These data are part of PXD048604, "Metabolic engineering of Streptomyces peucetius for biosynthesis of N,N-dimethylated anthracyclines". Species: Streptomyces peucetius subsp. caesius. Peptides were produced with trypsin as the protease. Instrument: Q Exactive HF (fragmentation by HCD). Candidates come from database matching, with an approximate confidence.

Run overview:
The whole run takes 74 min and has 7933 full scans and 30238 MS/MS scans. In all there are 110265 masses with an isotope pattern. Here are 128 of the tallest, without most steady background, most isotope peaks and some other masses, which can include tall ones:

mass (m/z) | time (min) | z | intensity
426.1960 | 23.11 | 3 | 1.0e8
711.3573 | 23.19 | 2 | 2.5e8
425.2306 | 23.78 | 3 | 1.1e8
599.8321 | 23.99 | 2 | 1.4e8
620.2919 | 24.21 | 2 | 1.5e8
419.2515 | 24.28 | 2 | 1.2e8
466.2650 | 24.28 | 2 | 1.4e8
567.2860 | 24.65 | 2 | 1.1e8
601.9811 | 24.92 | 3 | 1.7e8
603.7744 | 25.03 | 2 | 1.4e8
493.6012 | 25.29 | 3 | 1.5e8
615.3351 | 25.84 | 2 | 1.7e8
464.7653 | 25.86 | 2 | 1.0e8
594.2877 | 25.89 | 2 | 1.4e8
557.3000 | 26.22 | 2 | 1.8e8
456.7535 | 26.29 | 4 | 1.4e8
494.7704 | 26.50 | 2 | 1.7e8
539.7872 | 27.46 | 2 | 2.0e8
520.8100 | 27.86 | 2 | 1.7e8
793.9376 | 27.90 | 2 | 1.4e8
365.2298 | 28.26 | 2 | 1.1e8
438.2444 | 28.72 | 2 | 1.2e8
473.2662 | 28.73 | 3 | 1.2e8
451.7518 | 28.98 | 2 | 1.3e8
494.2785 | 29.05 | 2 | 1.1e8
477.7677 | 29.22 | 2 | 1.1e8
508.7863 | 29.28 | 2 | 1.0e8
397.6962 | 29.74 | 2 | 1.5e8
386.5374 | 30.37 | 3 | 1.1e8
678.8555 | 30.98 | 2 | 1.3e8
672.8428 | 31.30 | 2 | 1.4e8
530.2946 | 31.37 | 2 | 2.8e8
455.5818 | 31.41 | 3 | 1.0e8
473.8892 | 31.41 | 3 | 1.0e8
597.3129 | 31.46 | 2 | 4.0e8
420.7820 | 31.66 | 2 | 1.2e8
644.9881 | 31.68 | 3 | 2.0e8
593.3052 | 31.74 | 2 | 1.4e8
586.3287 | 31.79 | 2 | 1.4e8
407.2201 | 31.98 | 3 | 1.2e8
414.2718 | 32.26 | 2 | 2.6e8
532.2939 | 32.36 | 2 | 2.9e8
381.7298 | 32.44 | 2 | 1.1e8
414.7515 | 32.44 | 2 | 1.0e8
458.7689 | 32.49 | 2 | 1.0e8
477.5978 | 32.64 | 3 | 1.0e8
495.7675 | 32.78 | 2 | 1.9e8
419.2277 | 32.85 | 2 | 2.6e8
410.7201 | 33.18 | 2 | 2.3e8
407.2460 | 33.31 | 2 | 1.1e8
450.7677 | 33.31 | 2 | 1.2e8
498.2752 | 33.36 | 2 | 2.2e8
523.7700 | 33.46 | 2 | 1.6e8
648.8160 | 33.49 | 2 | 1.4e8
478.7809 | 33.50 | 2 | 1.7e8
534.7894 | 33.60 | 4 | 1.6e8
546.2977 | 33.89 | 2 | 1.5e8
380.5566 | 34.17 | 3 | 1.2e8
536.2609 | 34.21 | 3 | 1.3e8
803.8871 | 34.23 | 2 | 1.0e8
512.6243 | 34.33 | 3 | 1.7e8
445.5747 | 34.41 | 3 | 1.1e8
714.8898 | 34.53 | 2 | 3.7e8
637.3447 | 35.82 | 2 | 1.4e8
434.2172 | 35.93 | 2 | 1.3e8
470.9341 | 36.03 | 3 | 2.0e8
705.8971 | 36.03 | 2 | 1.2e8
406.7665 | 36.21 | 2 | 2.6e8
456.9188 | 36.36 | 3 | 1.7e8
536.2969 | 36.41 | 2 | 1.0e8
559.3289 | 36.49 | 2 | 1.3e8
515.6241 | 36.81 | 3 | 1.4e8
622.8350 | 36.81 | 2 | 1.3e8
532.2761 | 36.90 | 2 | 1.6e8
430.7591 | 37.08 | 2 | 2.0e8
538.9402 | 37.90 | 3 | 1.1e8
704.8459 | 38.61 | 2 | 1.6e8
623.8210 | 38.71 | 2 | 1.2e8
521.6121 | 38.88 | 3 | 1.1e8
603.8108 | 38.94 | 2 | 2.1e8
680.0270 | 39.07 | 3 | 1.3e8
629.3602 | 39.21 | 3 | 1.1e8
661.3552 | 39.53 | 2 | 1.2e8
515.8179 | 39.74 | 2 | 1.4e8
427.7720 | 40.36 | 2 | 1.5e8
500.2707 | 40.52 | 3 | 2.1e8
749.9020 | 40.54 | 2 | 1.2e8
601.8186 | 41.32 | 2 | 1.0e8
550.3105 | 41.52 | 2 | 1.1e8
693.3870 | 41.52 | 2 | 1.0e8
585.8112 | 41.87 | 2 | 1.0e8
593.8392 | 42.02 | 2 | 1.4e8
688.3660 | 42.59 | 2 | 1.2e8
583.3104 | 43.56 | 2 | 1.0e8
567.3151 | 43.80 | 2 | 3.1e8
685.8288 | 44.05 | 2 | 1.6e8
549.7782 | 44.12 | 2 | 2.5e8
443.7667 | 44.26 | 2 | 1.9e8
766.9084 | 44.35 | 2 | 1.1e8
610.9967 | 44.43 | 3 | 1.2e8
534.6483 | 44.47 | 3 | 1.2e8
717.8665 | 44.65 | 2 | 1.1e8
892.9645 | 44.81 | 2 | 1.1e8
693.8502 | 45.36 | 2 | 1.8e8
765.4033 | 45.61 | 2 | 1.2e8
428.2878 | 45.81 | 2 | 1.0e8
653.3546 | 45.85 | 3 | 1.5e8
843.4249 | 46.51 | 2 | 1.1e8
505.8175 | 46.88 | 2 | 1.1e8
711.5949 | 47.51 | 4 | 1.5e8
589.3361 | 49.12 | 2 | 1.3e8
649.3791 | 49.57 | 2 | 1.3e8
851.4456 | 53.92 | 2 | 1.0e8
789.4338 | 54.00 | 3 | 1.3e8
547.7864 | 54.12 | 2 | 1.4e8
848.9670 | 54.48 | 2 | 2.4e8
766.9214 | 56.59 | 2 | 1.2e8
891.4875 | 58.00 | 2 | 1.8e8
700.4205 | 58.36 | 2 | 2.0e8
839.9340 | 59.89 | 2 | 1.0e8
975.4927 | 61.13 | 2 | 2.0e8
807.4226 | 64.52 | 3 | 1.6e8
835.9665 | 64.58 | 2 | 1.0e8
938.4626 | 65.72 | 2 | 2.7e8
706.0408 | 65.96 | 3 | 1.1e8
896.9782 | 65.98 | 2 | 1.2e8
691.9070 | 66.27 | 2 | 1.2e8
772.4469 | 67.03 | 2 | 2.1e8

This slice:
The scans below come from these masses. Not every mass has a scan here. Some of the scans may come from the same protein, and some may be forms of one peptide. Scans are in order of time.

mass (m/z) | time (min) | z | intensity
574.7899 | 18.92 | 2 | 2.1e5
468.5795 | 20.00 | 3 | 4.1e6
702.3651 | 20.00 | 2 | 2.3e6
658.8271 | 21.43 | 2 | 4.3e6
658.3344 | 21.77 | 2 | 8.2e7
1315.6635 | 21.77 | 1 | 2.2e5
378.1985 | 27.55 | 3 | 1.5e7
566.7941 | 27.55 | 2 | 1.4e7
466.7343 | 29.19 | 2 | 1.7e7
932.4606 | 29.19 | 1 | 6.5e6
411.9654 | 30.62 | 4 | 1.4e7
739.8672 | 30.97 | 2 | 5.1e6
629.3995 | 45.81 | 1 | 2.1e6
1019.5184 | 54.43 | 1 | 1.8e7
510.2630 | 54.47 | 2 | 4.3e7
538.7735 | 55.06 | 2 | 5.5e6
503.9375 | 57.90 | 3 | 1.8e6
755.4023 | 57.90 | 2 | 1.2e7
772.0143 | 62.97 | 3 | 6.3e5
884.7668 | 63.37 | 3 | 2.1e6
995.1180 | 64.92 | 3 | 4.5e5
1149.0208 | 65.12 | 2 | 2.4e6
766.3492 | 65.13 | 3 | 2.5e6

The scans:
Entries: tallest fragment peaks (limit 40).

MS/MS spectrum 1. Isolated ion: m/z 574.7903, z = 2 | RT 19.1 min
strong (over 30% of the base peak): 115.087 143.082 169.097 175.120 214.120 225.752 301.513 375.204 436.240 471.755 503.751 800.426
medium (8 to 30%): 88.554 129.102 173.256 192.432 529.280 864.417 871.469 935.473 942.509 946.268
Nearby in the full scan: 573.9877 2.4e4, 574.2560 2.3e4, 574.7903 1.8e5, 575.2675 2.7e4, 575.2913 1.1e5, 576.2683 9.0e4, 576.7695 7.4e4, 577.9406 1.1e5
Proposed sequence: AAAADAM(ox)DKLR 98%
Fragment matches: a2 at 115.087 | b2 at 143.082 | y1 at 175.120 | b3 at 214.120 | y6²⁺ at 375.204 | y9-CH4SO²⁺ at 471.755 | y9²⁺ at 503.751 | y7-CH4SO at 800.426 | y8-CH4SO at 871.469 | y8 at 935.473 | y9-CH4SO at 942.509

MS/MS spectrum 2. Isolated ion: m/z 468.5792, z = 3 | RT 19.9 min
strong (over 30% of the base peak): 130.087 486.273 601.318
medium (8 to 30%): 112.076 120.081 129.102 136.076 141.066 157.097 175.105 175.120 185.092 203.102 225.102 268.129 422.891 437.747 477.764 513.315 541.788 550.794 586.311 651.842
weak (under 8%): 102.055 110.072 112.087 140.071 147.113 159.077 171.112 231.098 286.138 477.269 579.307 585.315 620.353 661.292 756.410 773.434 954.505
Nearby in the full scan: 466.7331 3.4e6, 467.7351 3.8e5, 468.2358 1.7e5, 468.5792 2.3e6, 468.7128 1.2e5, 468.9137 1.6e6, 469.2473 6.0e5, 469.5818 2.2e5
Proposed sequence: TTTEPTGISANRR 99%
Fragment matches: imm E at 102.055 | imm R-NH3 at 112.087 | int. TG-H2O at 141.066 | int. TG at 159.077 | int. GI at 171.112 | a2 at 175.105 | y1 at 175.120 | b2-H2O at 185.092 | b2 at 203.102 | int. TE at 231.098 | b3-H2O at 286.138 | y8²⁺ at 437.747 | y9-H2O²⁺ at 477.269 | y9-NH3²⁺ at 477.764 | y9²⁺ at 486.273 | y10-H2O²⁺ at 541.788 | y10²⁺ at 550.794 | y5-NH3 at 586.311 | y11²⁺ at 601.318 | y12²⁺ at 651.842 | y7-NH3 at 756.410 | y7 at 773.434 | y9-NH3 at 954.505

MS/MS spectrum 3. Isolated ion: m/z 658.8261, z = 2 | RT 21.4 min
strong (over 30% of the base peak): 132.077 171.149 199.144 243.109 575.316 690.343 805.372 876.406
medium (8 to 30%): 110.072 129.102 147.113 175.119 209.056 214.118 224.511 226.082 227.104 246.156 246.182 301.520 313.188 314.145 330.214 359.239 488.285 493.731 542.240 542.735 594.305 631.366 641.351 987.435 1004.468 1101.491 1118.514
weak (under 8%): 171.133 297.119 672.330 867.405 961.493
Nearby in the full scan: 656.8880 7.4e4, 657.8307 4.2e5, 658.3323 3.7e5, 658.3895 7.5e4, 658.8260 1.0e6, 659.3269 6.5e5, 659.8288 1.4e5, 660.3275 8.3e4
Proposed sequence: VVNQADN(deam)SELAR 99%
From: TerD family protein (OGH68_10700, A0ABY6I829)
Fragment matches: a2 at 171.149 | y1 at 175.119 | b2 at 199.144 | int. VN at 214.118 | int. NQ at 243.109 | y2 at 246.156 | b3 at 313.188 | int. NQA at 314.145 | y3 at 359.239 | y4 at 488.285 | y9-H2O²⁺ at 493.731 | y5 at 575.316 | y6-H2O at 672.330 | y6 at 690.343 | y7 at 805.372 | y8 at 876.406 | y9-NH3 at 987.435 | y9 at 1004.468 | y10-NH3 at 1101.491 | y10 at 1118.514

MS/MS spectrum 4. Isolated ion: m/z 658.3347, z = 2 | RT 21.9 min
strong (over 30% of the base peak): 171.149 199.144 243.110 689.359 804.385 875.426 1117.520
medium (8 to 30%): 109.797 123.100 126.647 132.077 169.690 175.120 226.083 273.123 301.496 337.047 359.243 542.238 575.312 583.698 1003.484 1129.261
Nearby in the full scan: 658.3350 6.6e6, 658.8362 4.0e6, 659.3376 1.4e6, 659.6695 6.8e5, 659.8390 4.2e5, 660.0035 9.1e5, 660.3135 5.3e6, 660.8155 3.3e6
Against scan 3, the neutral mass is about 0.98 Da lighter. Recurring here: that scan's b2, y1, y3 and y5. Shifted by that mass: scan 3's y6 to 689.359, y7 to 804.385, y8 to 875.426, y9 to 1003.484, y10 to 1117.520.
Proposed sequence: VVNQADNSELAR 99%
From: TerD family protein (OGH68_10700, A0ABY6I829)
Fragment matches: a2 at 171.149 | y1 at 175.120 | b2 at 199.144 | int. NQ at 243.110 | y3 at 359.243 | y5 at 575.312 | y6 at 689.359 | y7 at 804.385 | y8 at 875.426 | y9 at 1003.484 | y10 at 1117.520

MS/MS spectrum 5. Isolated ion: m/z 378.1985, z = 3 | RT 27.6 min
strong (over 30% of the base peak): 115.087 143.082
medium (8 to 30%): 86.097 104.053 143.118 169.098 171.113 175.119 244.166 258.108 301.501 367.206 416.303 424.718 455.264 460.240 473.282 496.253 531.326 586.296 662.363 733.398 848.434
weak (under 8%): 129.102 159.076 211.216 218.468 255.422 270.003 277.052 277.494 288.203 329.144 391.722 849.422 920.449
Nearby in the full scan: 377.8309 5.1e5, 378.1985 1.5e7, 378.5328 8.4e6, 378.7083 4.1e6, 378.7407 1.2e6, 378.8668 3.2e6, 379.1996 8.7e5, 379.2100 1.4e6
Compared with scan 1, the neutral mass is about 15.99 Da lighter. Shared peaks include scan 1's b2 and y1. Shifted by that mass, divided by the ion's charge: that scan's y6²⁺ to 367.206.
Proposed sequence: AAAADAMDKLR 99%
Fragment matches: imm L/I at 86.097 | imm M at 104.053 | a2 at 115.087 | b2 at 143.082 | y1 at 175.119 | int. AAD at 258.108 | y2 at 288.203 | int. AAAD at 329.144 | y6²⁺ at 367.206 | y3 at 416.303 | y7²⁺ at 424.718 | y8²⁺ at 460.240 | y4 at 531.326 | y5 at 662.363 | y6 at 733.398 | y7 at 848.434

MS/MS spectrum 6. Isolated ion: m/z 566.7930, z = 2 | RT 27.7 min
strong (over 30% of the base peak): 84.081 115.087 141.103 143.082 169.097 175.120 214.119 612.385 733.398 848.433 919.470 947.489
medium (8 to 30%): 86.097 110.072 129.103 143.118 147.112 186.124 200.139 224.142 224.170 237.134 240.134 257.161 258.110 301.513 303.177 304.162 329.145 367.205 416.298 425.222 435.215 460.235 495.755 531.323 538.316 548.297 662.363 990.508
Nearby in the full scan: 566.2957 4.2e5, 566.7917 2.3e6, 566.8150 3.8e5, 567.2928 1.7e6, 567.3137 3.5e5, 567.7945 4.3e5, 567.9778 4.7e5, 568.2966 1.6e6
Same neutral mass as scan 5, in a different charge state and at about the same time. Shared peaks include scan 5's y1, y3, y4, y5, y6, y6²⁺, y7 and y8²⁺.
Proposed sequence: AAAADAMDKLR 99%
Fragment matches: imm K-NH3 at 84.081 | imm L/I at 86.097 | a2 at 115.087 | b2 at 143.082 | y1 at 175.120 | a3 at 186.124 | b3 at 214.119 | int. AAD at 258.110 | int. AAAD at 329.145 | y6²⁺ at 367.205 | y3 at 416.298 | y8²⁺ at 460.235 | y9²⁺ at 495.755 | y4 at 531.323 | y5 at 662.363 | y6 at 733.398 | y7 at 848.433 | y8 at 919.470 | y9 at 990.508

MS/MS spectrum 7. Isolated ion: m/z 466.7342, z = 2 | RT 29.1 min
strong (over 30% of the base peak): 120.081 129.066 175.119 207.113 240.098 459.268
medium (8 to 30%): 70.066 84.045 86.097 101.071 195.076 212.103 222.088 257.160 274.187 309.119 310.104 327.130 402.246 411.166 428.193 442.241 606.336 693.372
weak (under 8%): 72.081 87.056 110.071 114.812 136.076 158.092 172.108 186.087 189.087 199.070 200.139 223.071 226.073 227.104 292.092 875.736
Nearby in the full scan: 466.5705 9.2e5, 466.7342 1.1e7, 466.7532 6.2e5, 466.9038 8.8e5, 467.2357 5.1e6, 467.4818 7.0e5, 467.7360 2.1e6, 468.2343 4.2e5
Proposed sequence: (pyro)-QQSFGQVR 99%
From: TerD family protein (OGH68_10700, A0ABY6I829)
Fragment matches: imm V at 72.081 | a1 at 84.045 | imm Q at 101.071 | imm F at 120.081 | y1-NH3 at 158.092 | y1 at 175.119 | int. GQ at 186.087 | a2 at 212.103 | b2-H2O at 222.088 | b2-NH3 at 223.071 | b2 at 240.098 | y2-NH3 at 257.160 | y2 at 274.187 | b3-H2O at 309.119 | b3-NH3 at 310.104 | b3 at 327.130 | y3 at 402.246 | y4-NH3 at 442.241 | y4 at 459.268 | y5 at 606.336 | y6 at 693.372

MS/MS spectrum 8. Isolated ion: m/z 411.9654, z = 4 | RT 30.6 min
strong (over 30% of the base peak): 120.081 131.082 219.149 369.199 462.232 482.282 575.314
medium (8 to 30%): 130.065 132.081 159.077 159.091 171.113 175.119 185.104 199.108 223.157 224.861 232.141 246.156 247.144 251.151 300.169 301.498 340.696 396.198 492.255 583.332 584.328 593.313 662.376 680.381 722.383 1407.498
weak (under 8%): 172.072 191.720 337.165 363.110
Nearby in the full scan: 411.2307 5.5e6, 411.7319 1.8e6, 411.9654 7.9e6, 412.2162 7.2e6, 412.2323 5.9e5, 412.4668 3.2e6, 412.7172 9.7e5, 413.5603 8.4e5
Proposed sequence: no peptide assigned

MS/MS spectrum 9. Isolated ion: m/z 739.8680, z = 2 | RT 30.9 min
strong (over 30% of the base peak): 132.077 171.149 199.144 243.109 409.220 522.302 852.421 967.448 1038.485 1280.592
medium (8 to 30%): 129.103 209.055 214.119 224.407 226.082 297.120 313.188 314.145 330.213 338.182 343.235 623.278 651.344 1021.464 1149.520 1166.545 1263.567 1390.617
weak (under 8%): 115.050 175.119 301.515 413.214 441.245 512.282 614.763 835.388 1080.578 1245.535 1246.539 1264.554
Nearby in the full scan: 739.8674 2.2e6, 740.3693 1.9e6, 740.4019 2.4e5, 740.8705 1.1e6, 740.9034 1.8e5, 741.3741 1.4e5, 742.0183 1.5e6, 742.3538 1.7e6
Relative to scan 4, the neutral mass is about 163.07 Da heavier. The peaks in common include that scan's b2. Shifted by that mass: that scan's y1 to 338.182 (y2 here), y3 to 522.302 (y4 here), y6 to 852.421 (y7 here), y7 to 967.448 (y8 here), y8 to 1038.485 (y9 here).
Proposed sequence: VVNQADNSELARY 99%
From: TerD family protein (OGH68_10700, A0ABY6I829)
Fragment matches: a2 at 171.149 | b2 at 199.144 | int. VN at 214.119 | int. NQ at 243.109 | b3 at 313.188 | int. NQA at 314.145 | y2 at 338.182 | y3 at 409.220 | int. VNQA at 413.214 | b4 at 441.245 | b5 at 512.282 | y4 at 522.302 | y5 at 651.344 | y7-NH3 at 835.388 | y7 at 852.421 | y8 at 967.448 | y9-NH3 at 1021.464 | y9 at 1038.485 | y10-NH3 at 1149.520 | y10 at 1166.545 | y11-NH3 at 1263.567 | y11 at 1280.592

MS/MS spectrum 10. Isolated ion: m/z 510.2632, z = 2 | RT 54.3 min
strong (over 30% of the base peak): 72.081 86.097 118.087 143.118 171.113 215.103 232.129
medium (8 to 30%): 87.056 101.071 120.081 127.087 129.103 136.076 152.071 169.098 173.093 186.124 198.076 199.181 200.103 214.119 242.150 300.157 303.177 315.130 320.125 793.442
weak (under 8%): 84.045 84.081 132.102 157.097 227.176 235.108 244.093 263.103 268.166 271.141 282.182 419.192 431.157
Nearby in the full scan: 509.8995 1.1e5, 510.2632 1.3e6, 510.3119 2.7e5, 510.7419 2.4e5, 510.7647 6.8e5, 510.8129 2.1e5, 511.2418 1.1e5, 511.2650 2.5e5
Proposed sequence: GIAQDFGVNV 90%
From: TerD family protein (OGH68_10700, A0ABY6I829)
Fragment matches: imm V at 72.081 | imm Q-NH3 at 84.045 | imm L/I at 86.097 | imm N at 87.056 | imm Q at 101.071 | y1 at 118.087 | imm F at 120.081 | int. GV-CO at 129.103 | a2 at 143.118 | int. GV at 157.097 | b2 at 171.113 | int. AQ at 200.103 | y2-H2O at 214.119 | y2-NH3 at 215.103 | y2 at 232.129 | int. DF-CO at 235.108 | b3 at 242.150 | int. QD at 244.093 | int. DF at 263.103 | int. GVN at 271.141 | int. AQD at 315.130 | int. DFG at 320.125 | int. DFGV at 419.192

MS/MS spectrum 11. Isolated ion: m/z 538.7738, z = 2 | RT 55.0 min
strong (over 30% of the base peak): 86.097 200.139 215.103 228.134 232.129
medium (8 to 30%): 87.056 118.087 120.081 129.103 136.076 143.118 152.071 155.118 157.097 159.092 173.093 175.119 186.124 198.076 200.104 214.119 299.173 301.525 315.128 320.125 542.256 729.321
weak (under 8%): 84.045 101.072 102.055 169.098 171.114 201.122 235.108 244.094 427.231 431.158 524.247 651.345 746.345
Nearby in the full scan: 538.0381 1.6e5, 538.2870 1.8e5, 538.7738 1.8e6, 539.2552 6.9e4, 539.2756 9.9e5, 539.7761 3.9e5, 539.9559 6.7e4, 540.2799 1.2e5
Compared with scan 10, this peptide measures about 57.02 Da heavier. The peaks in common include scan 10's y1 and y2. Moved by the same mass: that scan's b2 to 228.134, b3 to 299.173.
Proposed sequence: (cam)-GIAQDFGVNV 70%
From: TerD family protein (OGH68_10700, A0ABY6I829), if the peptide is right
Fragment matches: imm Q-NH3 at 84.045 | imm L/I at 86.097 | a1 at 87.056 | imm Q at 101.072 | y1 at 118.087 | imm F at 120.081 | int. GV-CO at 129.103 | int. GV at 157.097 | int. AQ at 200.104 | a2 at 200.139 | y2-H2O at 214.119 | y2-NH3 at 215.103 | b2 at 228.134 | y2 at 232.129 | int. QD at 244.094 | b3 at 299.173 | int. AQD at 315.128 | int. DFG at 320.125 | b4 at 427.231 | b5-H2O at 524.247 | b5 at 542.256 | b7-NH3 at 729.321 | b7 at 746.345

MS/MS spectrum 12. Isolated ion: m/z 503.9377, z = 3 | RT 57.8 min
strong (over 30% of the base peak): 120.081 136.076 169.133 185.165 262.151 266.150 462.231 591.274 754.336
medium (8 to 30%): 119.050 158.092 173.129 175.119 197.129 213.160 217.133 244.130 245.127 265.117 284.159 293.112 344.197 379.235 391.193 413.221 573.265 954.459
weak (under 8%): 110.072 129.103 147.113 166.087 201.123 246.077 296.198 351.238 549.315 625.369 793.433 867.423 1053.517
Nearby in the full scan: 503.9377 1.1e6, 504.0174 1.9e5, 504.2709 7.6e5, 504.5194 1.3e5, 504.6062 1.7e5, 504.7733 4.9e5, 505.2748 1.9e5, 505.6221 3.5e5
Proposed sequence: IVFPVSIYEAESR 99%
From: TerD family protein (OGH68_10700, A0ABY6I829)
Fragment matches: imm F at 120.081 | imm Y at 136.076 | y1-NH3 at 158.092 | int. PV-CO at 169.133 | int. SI-CO at 173.129 | y1 at 175.119 | a2 at 185.165 | int. PV at 197.129 | int. SI at 201.123 | b2 at 213.160 | y2-NH3 at 245.127 | y2 at 262.151 | int. YE-CO at 265.117 | int. PVS-H2O at 266.150 | int. PVS at 284.159 | int. YE at 293.112 | int. VFP at 344.197 | y3 at 391.193 | y4 at 462.231 | y5-H2O at 573.265 | y5 at 591.274 | b6-H2O at 625.369 | y6 at 754.336 | y7 at 867.423 | y8 at 954.459 | y9 at 1053.517

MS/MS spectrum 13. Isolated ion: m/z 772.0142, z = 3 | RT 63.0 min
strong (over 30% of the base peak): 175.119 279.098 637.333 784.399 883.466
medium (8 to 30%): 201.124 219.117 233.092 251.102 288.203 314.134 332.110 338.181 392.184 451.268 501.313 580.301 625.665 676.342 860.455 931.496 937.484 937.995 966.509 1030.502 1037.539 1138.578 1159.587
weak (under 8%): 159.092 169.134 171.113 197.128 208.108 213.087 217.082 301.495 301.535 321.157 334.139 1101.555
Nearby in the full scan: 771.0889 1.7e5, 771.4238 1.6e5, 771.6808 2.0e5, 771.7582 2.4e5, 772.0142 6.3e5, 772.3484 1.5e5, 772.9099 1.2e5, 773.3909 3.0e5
Proposed sequence: YDLSEDASTETAM(ox)VFGELYR selected as M+1 99%
From: TerD family protein (OGH68_10700, A0ABY6I829)
Fragment matches: y1 at 175.119 | int. LS at 201.124 | int. SE at 217.082 | a2 at 251.102 | b2 at 279.098 | y2-NH3 at 321.157 | int. SED at 332.110 | int. FGE at 334.139 | y2 at 338.181 | b3 at 392.184 | y3 at 451.268 | y4 at 580.301 | y5 at 637.333 | y6 at 784.399 | y7 at 883.466 | y8-CH4SO at 966.509 | y8 at 1030.502 | y9-CH4SO at 1037.539 | y9 at 1101.555

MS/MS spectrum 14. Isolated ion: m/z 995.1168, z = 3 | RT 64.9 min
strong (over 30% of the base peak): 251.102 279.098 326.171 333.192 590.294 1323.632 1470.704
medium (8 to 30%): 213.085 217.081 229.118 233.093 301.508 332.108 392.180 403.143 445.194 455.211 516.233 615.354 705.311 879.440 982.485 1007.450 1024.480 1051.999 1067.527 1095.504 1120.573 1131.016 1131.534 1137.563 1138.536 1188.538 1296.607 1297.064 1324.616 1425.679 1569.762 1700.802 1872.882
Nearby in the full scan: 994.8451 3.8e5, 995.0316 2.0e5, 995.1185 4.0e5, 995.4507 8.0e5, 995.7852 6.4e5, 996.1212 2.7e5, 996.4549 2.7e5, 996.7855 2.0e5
Proposed sequence: YDLSEDASTETAMVFGELYRN(deam)GAEWK 95%
From: TerD family protein (OGH68_10700, A0ABY6I829)
Fragment matches: int. SE at 217.081 | int. DL at 229.118 | a2 at 251.102 | b2 at 279.098 | int. SED at 332.108 | y2 at 333.192 | b3 at 392.180 | int. SEDA at 403.143 | int. DLSE at 445.194 | y5 at 590.294 | y6 at 705.311 | y8-NH3 at 1007.450 | y8 at 1024.480 | y18²⁺ at 1051.999 | y19²⁺ at 1095.504 | y20²⁺ at 1131.016 | y9 at 1137.563 | y21²⁺ at 1188.538 | y11 at 1323.632 | y12 at 1470.704 | y13 at 1569.762 | y14 at 1700.802 | y16 at 1872.882

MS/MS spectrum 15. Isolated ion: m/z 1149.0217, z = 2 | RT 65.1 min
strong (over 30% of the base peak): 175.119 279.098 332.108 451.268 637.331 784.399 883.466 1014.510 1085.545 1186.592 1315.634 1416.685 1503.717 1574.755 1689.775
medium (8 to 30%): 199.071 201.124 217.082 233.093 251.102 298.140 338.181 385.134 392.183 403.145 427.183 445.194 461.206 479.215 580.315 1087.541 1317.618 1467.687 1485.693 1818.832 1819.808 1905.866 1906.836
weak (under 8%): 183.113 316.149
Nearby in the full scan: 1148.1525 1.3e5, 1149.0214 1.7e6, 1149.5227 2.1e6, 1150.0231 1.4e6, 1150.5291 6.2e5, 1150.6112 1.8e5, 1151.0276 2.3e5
Relative to scan 14, this peptide measures about 686.30 Da lighter. The peaks in common include that scan's b2 and b3. Moved by the same mass: scan 14's y8 to 338.181 (y2 here), y9 to 451.268 (y3 here), y11 to 637.331 (y5 here), y12 to 784.399 (y6 here), y13 to 883.466 (y7 here).
Proposed sequence: YDLSEDASTETAMVFGELYR 99%
From: TerD family protein (OGH68_10700, A0ABY6I829)
Fragment matches: y1 at 175.119 | int. LS-H2O at 183.113 | int. SE-H2O at 199.071 | int. LS at 201.124 | int. SE at 217.082 | a2 at 251.102 | b2 at 279.098 | int. DLS-H2O at 298.140 | int. DLS at 316.149 | int. SED at 332.108 | y2 at 338.181 | b3 at 392.183 | int. SEDA at 403.145 | int. DLSE at 445.194 | y3 at 451.268 | b4-H2O at 461.206 | b4 at 479.215 | y4 at 580.315 | y5 at 637.331 | y6 at 784.399 | y7 at 883.466 | y8 at 1014.510 | y9 at 1085.545 | y10 at 1186.592 | y11 at 1315.634 | y12 at 1416.685 | y13-H2O at 1485.693 | y13 at 1503.717 | y14 at 1574.755 | y15 at 1689.775 | y16 at 1818.832 | y17 at 1905.866

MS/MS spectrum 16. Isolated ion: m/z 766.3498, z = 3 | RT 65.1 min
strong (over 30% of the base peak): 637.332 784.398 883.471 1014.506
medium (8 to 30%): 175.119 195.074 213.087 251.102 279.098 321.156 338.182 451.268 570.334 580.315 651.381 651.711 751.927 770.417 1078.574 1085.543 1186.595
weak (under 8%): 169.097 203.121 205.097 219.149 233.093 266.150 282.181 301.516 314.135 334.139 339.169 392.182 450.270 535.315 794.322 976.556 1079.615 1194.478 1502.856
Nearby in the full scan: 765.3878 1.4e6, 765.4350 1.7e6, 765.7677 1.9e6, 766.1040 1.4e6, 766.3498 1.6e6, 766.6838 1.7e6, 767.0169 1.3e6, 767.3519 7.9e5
The same neutral mass as scan 15, at another charge and at about the same time. Shared peaks include scan 15's y3, y4, y5, y6, y7, y8, y9 and y10.
Proposed sequence: YDLSEDASTETAMVFGELYR 99%
From: TerD family protein (OGH68_10700, A0ABY6I829)
Fragment matches: y1 at 175.119 | int. FG at 205.097 | a2 at 251.102 | b2 at 279.098 | y2-NH3 at 321.156 | int. FGE at 334.139 | y2 at 338.182 | b3 at 392.182 | y3 at 451.268 | y4 at 580.315 | y5 at 637.332 | y6 at 784.398 | b7 at 794.322 | y7 at 883.471 | y8 at 1014.506 | y9 at 1085.543 | y10 at 1186.595 | b11-H2O at 1194.478

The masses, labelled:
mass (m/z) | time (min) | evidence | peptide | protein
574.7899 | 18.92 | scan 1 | AAAADAM(ox)DKLR | -
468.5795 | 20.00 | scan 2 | TTTEPTGISANRR | -
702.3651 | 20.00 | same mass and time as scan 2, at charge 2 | TTTEPTGISANRR | -
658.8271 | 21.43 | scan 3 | VVNQADN(deam)SELAR | TerD family protein (A0ABY6I829)
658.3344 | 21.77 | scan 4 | VVNQADNSELAR | TerD family protein (A0ABY6I829)
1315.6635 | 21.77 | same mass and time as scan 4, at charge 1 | VVNQADNSELAR | TerD family protein (A0ABY6I829)
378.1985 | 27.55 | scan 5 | AAAADAMDKLR | -
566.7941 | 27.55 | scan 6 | AAAADAMDKLR | -
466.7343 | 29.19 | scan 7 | (pyro)-QQSFGQVR | TerD family protein (A0ABY6I829)
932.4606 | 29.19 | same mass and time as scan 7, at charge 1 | (pyro)-QQSFGQVR | TerD family protein (A0ABY6I829)
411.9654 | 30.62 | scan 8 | unlabelled | -
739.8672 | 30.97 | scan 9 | VVNQADNSELARY | TerD family protein (A0ABY6I829)
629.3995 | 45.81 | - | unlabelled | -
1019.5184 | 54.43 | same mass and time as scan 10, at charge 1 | GIAQDFGVNV | TerD family protein (A0ABY6I829)
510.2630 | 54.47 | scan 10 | GIAQDFGVNV | TerD family protein (A0ABY6I829)
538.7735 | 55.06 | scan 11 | (cam)-GIAQDFGVNV (uncertain) | TerD family protein (A0ABY6I829), if the peptide is right
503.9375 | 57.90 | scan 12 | IVFPVSIYEAESR | TerD family protein (A0ABY6I829)
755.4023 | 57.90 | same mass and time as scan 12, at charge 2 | IVFPVSIYEAESR | TerD family protein (A0ABY6I829)
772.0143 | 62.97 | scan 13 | YDLSEDASTETAM(ox)VFGELYR selected as M+1 | TerD family protein (A0ABY6I829)
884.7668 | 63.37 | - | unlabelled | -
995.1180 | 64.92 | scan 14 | YDLSEDASTETAMVFGELYRN(deam)GAEWK | TerD family protein (A0ABY6I829)
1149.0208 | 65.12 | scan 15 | YDLSEDASTETAMVFGELYR | TerD family protein (A0ABY6I829)
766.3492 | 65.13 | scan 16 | YDLSEDASTETAMVFGELYR | TerD family protein (A0ABY6I829)

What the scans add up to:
- Scans 3, 4, 7, 9, 10, 12, 13, 14, 15 and 16: 7 peptides of TerD family protein (OGH68_10700, A0ABY6I829). These scans cover residues 105-125, 131-168 and 182-191 of its 191 residues. Scan 11 may belong here too.